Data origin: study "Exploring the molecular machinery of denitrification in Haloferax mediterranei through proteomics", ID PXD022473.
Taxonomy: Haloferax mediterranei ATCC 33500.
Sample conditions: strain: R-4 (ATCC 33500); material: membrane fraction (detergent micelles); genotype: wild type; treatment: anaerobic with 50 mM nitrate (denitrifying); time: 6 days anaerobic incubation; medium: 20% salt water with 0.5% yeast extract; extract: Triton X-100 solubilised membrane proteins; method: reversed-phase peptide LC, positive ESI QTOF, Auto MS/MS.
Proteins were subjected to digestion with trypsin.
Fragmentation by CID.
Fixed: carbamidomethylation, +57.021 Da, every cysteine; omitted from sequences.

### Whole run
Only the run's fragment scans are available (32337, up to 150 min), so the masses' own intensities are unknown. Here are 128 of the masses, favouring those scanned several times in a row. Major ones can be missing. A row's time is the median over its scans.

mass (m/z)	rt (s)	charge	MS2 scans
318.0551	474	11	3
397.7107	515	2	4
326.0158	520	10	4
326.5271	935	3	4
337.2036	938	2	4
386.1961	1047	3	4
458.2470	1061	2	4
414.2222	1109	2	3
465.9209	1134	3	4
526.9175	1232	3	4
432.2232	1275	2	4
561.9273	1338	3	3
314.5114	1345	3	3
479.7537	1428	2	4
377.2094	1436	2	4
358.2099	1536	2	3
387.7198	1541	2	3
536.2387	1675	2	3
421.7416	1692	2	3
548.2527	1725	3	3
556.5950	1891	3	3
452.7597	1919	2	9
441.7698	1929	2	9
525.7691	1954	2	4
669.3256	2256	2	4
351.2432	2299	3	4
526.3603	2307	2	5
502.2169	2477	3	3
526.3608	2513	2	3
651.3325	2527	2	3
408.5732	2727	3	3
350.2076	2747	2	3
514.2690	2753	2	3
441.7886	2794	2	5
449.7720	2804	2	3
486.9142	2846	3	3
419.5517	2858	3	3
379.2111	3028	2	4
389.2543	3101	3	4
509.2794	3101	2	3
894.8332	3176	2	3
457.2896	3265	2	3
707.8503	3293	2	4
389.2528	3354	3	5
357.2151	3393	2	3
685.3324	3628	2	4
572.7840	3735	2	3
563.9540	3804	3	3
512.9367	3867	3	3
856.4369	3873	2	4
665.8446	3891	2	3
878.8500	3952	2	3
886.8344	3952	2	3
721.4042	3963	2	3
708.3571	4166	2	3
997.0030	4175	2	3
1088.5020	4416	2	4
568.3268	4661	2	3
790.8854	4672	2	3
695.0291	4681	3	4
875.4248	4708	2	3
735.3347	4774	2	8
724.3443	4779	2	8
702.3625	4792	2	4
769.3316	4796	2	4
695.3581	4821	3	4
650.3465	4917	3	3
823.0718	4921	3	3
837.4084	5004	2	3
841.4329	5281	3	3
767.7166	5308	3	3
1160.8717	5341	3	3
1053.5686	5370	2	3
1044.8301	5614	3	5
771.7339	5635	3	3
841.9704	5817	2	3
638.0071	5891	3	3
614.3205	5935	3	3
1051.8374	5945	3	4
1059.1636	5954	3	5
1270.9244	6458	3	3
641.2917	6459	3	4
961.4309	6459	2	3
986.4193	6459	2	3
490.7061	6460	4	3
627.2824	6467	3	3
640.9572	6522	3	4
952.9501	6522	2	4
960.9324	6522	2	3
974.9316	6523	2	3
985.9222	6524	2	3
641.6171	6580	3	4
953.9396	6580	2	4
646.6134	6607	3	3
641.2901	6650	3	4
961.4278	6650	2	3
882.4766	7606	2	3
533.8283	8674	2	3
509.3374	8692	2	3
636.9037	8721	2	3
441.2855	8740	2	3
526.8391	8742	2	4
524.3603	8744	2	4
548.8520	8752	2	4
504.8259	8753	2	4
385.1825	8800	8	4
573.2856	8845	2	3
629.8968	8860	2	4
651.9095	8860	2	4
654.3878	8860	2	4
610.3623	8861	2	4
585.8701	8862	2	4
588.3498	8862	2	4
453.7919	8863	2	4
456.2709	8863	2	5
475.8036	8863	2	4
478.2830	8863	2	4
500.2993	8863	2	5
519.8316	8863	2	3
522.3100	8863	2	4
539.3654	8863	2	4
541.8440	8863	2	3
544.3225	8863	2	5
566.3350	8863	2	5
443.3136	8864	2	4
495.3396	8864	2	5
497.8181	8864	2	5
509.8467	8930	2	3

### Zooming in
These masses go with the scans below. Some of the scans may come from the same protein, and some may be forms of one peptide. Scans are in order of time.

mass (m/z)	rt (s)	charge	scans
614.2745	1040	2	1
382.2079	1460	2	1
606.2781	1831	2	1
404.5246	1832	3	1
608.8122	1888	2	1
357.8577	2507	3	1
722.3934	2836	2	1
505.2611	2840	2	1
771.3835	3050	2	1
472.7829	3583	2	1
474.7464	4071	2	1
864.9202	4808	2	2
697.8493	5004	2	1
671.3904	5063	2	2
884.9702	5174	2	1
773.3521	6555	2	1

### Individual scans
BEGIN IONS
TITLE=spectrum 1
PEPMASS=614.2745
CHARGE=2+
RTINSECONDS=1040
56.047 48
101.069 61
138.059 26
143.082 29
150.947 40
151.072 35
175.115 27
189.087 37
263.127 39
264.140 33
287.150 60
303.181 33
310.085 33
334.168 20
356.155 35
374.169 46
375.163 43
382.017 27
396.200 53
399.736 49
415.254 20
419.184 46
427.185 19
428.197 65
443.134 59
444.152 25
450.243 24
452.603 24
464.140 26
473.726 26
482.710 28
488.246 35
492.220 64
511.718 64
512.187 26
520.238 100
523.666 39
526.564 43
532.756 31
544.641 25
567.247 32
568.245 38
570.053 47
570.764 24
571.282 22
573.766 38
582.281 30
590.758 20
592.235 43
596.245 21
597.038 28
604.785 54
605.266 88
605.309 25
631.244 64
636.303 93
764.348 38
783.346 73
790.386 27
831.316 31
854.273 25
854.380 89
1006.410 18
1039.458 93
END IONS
Annotation: y2 303.181; y3 450.243; y5 636.303; y6 783.346; y7 854.380; y9 1039.458; y9(2+) 520.238; y10(2+) 570.764; b2 189.087; b4 374.169; b6 592.235; y7-CH4SO 790.386; y7-NH3(2+) 419.184; y8-H2O(2+) 482.710; y9-NH3(2+) 511.718; b4-H2O 356.155; b7-H2O 631.244; prec-H2O(2+) 605.266
Leading candidate: STGQAM(ox)GEFQR, 0.99
Protein: Sec-independent protein translocase protein TatA (tatAE, I3R3S7)

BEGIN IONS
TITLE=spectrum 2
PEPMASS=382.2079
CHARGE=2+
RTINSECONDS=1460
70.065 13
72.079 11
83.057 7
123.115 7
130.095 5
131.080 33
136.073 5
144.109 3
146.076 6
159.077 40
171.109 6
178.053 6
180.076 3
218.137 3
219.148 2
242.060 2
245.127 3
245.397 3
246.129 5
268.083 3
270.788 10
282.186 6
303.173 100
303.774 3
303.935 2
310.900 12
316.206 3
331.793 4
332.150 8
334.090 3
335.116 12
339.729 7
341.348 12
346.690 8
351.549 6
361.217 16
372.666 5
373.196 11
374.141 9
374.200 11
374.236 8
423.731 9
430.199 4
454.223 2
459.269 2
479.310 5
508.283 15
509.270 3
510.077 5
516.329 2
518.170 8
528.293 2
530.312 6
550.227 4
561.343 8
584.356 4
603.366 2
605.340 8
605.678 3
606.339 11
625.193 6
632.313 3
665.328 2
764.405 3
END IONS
Annotation: y3 361.217; y4 508.283; y5 605.340; y5(2+) 303.173; y6(2+) 346.690; b2 159.077; y2-NH3 245.127; a2 131.080; prec-H2O(2+) 373.196; immonium P 70.065; immonium V 72.079
Leading candidate: ASPFVSR, 0.90
Protein: ABC transporter permease (dppC, I3R272)

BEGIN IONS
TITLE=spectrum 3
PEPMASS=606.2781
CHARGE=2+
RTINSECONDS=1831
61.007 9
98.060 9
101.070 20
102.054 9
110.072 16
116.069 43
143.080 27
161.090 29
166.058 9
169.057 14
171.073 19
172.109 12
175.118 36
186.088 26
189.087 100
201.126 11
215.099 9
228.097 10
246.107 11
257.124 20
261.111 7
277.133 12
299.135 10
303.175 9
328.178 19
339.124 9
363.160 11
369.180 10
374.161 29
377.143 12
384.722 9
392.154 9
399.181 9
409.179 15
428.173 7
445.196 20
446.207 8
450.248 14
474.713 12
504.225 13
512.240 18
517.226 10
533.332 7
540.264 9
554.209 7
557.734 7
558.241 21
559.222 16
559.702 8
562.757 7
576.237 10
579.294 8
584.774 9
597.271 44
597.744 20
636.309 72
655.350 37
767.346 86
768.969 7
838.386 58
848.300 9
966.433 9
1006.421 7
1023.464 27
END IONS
Against scan 1, the neutral mass is about 15.99 Da lighter. The peaks in common include that scan's b2, b4, y2, y3 and y5. Moved by the same mass, divided by the ion's charge: scan 1's b6 to 576.237, y6 to 767.346, y7 to 838.386, y9 to 1023.464, y9(2+) to 512.240.
Annotation: y1 175.118; y2 303.175; y3 450.248; y4 579.294; y5 636.309; y6 767.346; y7 838.386; y8 966.433; y9 1023.464; y9(2+) 512.240; y10(2+) 562.757; b2 189.087; b3 246.107; b4 374.161; b5 445.196; b6 576.237; y8-H2O(2+) 474.713; y9-NH3 1006.421; b2-H2O 171.073; b3-H2O 228.097; b5-NH3 428.173; b6-H2O 558.241; b6-NH3 559.222; a2 161.090; prec-H2O(2+) 597.271; int GQA 257.124; immonium Q 101.070; immonium E 102.054
Leading candidate: STGQAMGEFQR, 0.99
Protein: Sec-independent protein translocase protein TatA (tatAE, I3R3S7)

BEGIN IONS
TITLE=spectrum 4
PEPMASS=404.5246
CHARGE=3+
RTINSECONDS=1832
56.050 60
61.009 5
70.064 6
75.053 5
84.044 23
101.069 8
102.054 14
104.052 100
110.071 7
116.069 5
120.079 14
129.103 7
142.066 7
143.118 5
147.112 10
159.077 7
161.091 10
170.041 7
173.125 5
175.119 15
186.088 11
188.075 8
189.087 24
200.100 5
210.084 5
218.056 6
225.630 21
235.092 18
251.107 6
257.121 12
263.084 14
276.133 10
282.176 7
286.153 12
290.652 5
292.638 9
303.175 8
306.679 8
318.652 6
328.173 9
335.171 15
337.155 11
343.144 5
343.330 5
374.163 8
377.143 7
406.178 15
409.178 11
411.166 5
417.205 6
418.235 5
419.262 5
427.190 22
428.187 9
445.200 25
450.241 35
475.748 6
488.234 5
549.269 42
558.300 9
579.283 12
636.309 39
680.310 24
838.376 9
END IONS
Same neutral mass as scan 3, in a different charge state and at about the same time. Recurring here: that scan's b4, b5, y1, y2, y3, y4, y5 and y7.
Annotation: y1 175.119; y2 303.175; y3 450.241; y3(2+) 225.630; y4 579.283; y5 636.309; y5(2+) 318.652; y7 838.376; b2 189.087; b4 374.163; b5 445.200; y2-NH3 286.153; b5-H2O 427.190; a2 161.091; a5 417.205; int TG 159.077; int QA 200.100; int GQA 257.121; int FQ 276.133; immonium E-H2O 84.044; immonium Q 101.069; immonium E 102.054; immonium M 104.052; immonium F 120.079
Leading candidate: STGQAMGEFQR, 0.90
Protein: Sec-independent protein translocase protein TatA (tatAE, I3R3S7)

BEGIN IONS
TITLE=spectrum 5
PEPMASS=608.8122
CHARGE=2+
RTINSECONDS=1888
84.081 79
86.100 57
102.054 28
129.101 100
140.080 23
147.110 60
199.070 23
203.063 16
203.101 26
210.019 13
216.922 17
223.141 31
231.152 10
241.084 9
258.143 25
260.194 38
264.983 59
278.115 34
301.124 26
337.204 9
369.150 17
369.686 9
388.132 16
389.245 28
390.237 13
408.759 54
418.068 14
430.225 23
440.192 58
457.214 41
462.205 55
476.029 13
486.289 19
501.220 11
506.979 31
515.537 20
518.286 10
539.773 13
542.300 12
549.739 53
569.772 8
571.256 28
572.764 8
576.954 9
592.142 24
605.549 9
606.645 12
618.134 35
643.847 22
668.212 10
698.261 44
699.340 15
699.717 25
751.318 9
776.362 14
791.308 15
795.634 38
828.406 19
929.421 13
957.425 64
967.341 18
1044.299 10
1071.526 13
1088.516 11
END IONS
Annotation: y2 260.194; y3 389.245; y4 518.286; b4 457.214; b6 699.340; b8 957.425; y1-H2O 129.101; b4-NH3 440.192; immonium K-NH3 84.081; immonium E 102.054
Leading candidate: GRNEIEEELK, 0.90
Protein: Sec-independent protein translocase protein TatA (tatAE, I3R3S7)

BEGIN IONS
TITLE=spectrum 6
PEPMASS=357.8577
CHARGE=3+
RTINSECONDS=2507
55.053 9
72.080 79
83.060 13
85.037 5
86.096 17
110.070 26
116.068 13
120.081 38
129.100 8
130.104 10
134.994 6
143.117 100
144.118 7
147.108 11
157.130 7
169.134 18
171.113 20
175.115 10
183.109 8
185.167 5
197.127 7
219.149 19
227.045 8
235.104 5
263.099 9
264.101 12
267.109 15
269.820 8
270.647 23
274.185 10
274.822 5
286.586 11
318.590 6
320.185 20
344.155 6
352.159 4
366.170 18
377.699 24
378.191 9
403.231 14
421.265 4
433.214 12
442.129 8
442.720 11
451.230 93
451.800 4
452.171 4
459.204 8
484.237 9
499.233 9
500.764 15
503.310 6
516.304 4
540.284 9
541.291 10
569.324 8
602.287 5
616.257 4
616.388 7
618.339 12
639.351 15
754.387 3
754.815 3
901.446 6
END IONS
Annotation: y2 274.185; y3 403.231; y4 540.284; y4(2+) 270.647; y5 639.351; y5(2+) 320.185; y6 754.387; y6(2+) 377.699; y7 901.446; y7(2+) 451.230; y8(2+) 500.764; b2 171.113; b4 433.214; y7-NH3(2+) 442.720; a2 143.117; int HE 267.109; int DVH 352.159; int FDVH 499.233; immonium V 72.080; immonium H 110.070; immonium F 120.081
Leading candidate: AVFDVHEVR, 0.99
Protein: Membrane associated metalloprotease (HFX_1944, I3R5Y0)

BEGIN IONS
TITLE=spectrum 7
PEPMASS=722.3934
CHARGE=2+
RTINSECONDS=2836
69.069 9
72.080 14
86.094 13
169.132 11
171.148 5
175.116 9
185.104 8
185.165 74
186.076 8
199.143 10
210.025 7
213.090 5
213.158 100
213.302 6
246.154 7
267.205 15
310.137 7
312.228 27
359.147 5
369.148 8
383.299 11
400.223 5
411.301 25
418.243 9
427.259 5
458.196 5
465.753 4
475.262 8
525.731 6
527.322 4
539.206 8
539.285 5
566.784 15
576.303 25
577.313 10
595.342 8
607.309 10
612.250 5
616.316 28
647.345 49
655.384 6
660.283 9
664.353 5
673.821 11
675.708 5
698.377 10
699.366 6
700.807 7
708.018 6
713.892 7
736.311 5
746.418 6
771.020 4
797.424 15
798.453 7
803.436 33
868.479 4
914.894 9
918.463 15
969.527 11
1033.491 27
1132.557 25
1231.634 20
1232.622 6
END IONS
Annotation: y1 175.116; y2 246.154; y4 418.243; y5 475.262; y6 576.303; y7 647.345; y8 746.418; y9 803.436; y10 918.463; y11 1033.491; y12 1132.557; y12(2+) 566.784; y13 1231.634; y13(2+) 616.316; b2 213.158; b3 312.228; b4 411.301; b7 698.377; b9 868.479; b10 969.527; y4-H2O 400.223; y13-H2O(2+) 607.309; y14-NH3(2+) 664.353; a2 185.165; a4 383.299; prec-NH3(2+) 713.892; int VV-CO 171.148; int VV 199.143; immonium V 72.080; immonium L/I 86.094
Leading candidate: VIVVDDGVATGATAR, 0.99
Protein: Phosphoribosyltransferase (prt, I3R0U2)

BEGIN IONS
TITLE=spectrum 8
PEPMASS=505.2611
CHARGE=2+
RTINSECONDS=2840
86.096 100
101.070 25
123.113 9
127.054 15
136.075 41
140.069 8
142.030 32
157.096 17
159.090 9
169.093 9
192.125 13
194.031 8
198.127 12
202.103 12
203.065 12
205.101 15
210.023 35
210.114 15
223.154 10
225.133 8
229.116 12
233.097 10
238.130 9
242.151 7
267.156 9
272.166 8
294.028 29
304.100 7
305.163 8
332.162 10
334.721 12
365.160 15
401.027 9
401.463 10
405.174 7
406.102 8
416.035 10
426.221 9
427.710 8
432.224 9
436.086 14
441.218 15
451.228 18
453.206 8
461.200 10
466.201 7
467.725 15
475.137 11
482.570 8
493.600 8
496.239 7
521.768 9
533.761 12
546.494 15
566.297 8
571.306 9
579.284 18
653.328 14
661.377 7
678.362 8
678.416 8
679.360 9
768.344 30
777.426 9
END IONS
Annotation: y3 451.228; y4 579.284; y5 678.362; y6 777.426; b2 233.097; b3 332.162; y2-NH3 305.163; a2 205.101; immonium Q 101.070
Leading candidate: TMVVQEFR, 0.90
Protein: HTR-like protein (htlC, I3R7W4)

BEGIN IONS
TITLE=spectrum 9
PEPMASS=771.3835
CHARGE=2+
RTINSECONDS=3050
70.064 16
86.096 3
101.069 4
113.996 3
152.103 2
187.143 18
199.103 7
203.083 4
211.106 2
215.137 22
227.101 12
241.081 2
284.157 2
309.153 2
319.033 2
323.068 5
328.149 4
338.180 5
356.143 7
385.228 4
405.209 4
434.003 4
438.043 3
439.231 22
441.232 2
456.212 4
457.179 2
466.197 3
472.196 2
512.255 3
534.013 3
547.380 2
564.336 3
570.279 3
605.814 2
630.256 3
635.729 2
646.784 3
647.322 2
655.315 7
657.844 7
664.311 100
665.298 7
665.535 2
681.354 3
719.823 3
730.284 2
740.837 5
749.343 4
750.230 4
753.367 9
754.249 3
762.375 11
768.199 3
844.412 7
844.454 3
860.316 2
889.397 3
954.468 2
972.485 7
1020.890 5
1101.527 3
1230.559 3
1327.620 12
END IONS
Annotation: y2 338.180; y3 439.231; y5 681.354; y6 844.412; y7 972.485; y8 1101.527; y9 1230.559; y10 1327.620; y10(2+) 664.311; b2 215.137; b4 441.232; b5 570.279; y7-H2O 954.468; y10-H2O(2+) 655.315; a2 187.143; prec-H2O(2+) 762.375; int PE 227.101; int TPE 328.149; int PEE 356.143; immonium P 70.064; immonium L/I 86.096; immonium Q 101.069
Leading candidate: LTPEEQYEITYR, 0.90
Protein: Uncharacterized protein (C439_09410, M0J454)

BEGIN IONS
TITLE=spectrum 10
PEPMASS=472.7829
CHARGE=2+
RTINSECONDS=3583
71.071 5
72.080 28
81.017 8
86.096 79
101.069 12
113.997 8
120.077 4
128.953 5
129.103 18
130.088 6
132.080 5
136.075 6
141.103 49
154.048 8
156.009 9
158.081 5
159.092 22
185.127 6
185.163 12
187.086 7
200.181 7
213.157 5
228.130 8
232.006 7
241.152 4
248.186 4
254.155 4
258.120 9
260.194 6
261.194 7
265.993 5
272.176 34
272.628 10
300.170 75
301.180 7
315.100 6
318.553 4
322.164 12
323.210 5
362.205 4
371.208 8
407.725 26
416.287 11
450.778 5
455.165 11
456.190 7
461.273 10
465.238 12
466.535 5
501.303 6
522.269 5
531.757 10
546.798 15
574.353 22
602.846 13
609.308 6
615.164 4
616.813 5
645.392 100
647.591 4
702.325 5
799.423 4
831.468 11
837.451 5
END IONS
Annotation: y3 362.205; y4 461.273; y5 574.353; y6 645.392; y7 831.468; b2 300.170; b3 371.208; y1-H2O 129.103; y1-NH3 130.088; y7-NH3(2+) 407.725; a2 272.176; int AI 185.127; int IV-CO 185.163; int IV 213.157; immonium V 72.080; immonium L/I 86.096; immonium W 159.092
Leading candidate: LWAIVNTK, 0.99
Protein: ABC transporter permease (ugpE, I3R8K4)

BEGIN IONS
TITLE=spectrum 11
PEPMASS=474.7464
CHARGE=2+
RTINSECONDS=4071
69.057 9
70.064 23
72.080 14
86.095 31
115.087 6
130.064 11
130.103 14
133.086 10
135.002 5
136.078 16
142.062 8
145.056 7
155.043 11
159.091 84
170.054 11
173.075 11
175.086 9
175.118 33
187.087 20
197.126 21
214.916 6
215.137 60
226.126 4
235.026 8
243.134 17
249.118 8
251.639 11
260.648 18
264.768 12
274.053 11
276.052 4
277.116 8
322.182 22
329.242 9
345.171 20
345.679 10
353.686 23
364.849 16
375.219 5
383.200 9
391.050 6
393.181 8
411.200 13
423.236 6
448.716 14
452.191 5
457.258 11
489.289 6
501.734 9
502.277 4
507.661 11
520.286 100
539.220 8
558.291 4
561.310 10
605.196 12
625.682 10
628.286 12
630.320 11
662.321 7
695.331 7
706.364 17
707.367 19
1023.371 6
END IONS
Annotation: y1 175.118; y2 322.182; y3 423.236; y4 520.286; y4(2+) 260.648; y5 706.364; y5(2+) 353.686; b2 243.134; y4-H2O 502.277; y4-H2O(2+) 251.639; y5-NH3(2+) 345.171; b3-H2O 411.200; a2 215.137; immonium P 70.064; immonium L/I 86.095; immonium W 159.091
Leading candidate: EIWPTFR, 0.70
Protein: Membrane associated metalloprotease (HFX_1944, I3R5Y0), if the peptide is right

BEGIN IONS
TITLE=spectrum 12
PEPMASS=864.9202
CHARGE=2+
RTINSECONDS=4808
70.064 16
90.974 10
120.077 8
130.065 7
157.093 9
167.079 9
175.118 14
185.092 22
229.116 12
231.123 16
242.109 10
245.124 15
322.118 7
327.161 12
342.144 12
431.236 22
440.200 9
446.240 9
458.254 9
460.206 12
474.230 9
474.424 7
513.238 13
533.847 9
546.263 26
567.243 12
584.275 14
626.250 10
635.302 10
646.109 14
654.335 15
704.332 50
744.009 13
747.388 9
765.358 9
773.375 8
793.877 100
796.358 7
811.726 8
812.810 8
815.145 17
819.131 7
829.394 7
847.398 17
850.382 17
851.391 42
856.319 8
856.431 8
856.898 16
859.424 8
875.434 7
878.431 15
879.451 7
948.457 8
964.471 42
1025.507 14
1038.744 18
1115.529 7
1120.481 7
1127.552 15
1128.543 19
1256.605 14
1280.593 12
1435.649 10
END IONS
Annotation: y1 175.118; y4 431.236; y5 546.263; y7 704.332; y8 851.391; y9 964.471; y10 1127.552; y14(2+) 793.877; y15(2+) 829.394; b4 327.161; b5 474.230; b7 765.358; b8 878.431; b9 1025.507; b6-H2O 584.275; b12-H2O 1280.593; int PS-H2O 167.079; int PS 185.092; immonium P 70.064; immonium F 120.077
Leading candidate: AAPSFQYLFGTDGQAR, 0.99
Protein: ABC transporter permease (dppC, I3R272)

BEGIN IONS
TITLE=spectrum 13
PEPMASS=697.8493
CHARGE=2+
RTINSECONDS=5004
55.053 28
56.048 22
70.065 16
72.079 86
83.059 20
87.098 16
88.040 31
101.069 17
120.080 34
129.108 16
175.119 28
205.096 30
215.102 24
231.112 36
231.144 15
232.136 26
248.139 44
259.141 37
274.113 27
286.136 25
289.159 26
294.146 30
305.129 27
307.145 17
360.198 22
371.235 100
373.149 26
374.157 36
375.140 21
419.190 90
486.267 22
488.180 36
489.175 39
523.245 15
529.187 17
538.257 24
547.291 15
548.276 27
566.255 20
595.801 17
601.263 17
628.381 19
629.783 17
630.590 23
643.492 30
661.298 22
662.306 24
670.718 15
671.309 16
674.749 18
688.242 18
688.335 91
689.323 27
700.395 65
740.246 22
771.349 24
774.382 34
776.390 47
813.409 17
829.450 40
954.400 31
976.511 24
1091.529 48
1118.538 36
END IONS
Annotation: y1 175.119; y3 371.235; y4 486.267; y6 700.395; y7 829.450; y8 976.511; y9 1091.529; y10(2+) 595.801; b2 205.096; b4 419.190; b5 566.255; prec-NH3(2+) 689.323; immonium P 70.065; immonium V 72.079; immonium D 88.040; immonium F 120.080
Leading candidate: FGVDFETIDPVR, 0.99
Protein: ABC transporter permease (ugpE, I3R8K4)
Likely also present: QFNDILDWAGGR (2+, m/z 696.34): y3 289.159; y4 360.198; y6 661.298; y7 774.382

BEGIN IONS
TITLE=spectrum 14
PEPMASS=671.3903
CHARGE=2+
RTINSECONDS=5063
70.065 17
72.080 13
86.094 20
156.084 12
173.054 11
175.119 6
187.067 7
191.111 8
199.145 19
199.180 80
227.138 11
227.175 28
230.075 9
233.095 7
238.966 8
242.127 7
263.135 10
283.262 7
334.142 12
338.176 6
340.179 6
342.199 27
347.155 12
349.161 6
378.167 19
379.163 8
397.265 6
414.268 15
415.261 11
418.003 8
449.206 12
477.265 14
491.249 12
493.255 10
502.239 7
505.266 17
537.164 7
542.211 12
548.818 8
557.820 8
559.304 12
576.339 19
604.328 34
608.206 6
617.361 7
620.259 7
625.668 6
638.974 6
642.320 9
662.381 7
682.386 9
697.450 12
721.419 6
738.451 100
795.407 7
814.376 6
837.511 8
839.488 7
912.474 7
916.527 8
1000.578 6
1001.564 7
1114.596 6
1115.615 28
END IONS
Annotation: y4 414.268; y7 738.451; y8 837.511; y9 1000.578; y10 1115.615; b2 227.175; b3 342.199; b4 505.266; b5 604.328; y7-NH3 721.419; a2 199.180; a5 576.339; prec-H2O(2+) 662.381; int DYV 378.167; int LDYV 491.249; immonium P 70.065; immonium V 72.080; immonium L/I 86.094
Leading candidate: LLDYVPNLPIGK, 0.90
Protein: Cell division protein FtsZ (ftsZ3, I3R226)

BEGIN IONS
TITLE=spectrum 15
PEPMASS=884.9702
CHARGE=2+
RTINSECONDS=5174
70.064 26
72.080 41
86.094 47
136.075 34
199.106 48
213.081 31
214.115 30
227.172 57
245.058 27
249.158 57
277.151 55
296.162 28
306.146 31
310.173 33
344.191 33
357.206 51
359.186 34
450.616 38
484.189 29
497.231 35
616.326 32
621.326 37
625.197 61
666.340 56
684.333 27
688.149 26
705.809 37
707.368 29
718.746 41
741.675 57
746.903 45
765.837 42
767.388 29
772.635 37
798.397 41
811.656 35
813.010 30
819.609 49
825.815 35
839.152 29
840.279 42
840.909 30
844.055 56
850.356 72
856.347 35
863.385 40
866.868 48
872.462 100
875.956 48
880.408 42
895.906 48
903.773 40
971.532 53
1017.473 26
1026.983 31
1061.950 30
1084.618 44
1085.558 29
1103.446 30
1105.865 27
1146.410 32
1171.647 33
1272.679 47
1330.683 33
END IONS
Annotation: y7 872.462; y8 971.532; y9 1084.618; y10 1171.647; y11 1272.679; y13(2+) 746.903; b2 277.151; b4 497.231; b7 798.397; a2 249.158; prec-H2O(2+) 875.956; immonium P 70.064; immonium V 72.080; immonium L/I 86.094; immonium Y 136.075
Leading candidate: IYYGTSLVPEQMLVR, 0.90
Protein: Membrane associated metalloprotease (HFX_1944, I3R5Y0)

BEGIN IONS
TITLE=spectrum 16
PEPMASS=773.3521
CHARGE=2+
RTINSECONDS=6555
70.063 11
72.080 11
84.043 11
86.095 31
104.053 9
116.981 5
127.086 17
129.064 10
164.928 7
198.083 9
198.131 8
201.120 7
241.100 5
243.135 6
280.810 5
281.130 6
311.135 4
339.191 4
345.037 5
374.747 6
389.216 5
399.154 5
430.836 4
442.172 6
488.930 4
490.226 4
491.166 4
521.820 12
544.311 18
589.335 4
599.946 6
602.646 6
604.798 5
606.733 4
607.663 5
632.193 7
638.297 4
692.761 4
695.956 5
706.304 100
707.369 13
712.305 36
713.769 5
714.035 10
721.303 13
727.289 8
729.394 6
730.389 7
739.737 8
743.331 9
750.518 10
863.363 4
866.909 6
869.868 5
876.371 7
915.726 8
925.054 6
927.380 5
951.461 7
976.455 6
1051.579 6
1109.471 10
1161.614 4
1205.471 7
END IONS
Annotation: no ion series assigned
Leading candidate: no peptide assigned

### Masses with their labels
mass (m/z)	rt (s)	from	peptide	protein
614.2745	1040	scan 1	STGQAM(ox)GEFQR	tatAE
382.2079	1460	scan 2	ASPFVSR	dppC
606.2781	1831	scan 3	STGQAMGEFQR	tatAE
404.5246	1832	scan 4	STGQAMGEFQR	tatAE
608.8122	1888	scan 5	GRNEIEEELK	tatAE
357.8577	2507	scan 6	AVFDVHEVR	Membrane associated metalloprotease (I3R5Y0)
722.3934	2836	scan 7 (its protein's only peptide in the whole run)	VIVVDDGVATGATAR	prt (rests on one peptide)
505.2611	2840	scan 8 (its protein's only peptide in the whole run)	TMVVQEFR	htlC (rests on one peptide)
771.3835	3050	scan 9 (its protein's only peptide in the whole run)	LTPEEQYEITYR	Uncharacterized protein (M0J454) (rests on one peptide)
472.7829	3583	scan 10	LWAIVNTK	ugpE
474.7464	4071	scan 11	EIWPTFR (uncertain)	Membrane associated metalloprotease (I3R5Y0), if the peptide is right
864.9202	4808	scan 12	AAPSFQYLFGTDGQAR	dppC
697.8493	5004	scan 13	FGVDFETIDPVR	ugpE
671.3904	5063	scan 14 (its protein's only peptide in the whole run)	LLDYVPNLPIGK	ftsZ3 (rests on one peptide)
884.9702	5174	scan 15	IYYGTSLVPEQMLVR	Membrane associated metalloprotease (I3R5Y0)
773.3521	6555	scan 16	unlabelled	-

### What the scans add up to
- Scans 1, 3, 4 and 5: 2 peptides of Sec-independent protein translocase protein TatA (tatAE, I3R3S7). These scans cover residues 40-60 of its 89 residues.
- Scans 2 and 12: 2 peptides of ABC transporter permease (dppC, I3R272). These scans cover residues 26-32 and 77-92 of its 311 residues.
- Scans 6 and 15: 2 peptides of Membrane associated metalloprotease (HFX_1944, I3R5Y0). These scans cover residues 17-25 and 32-46 of its 379 residues. Scan 11 may belong here too.
- Scans 10 and 13: 2 peptides of ABC transporter permease (ugpE, I3R8K4). These scans cover residues 11-22 and 142-149 of its 319 residues.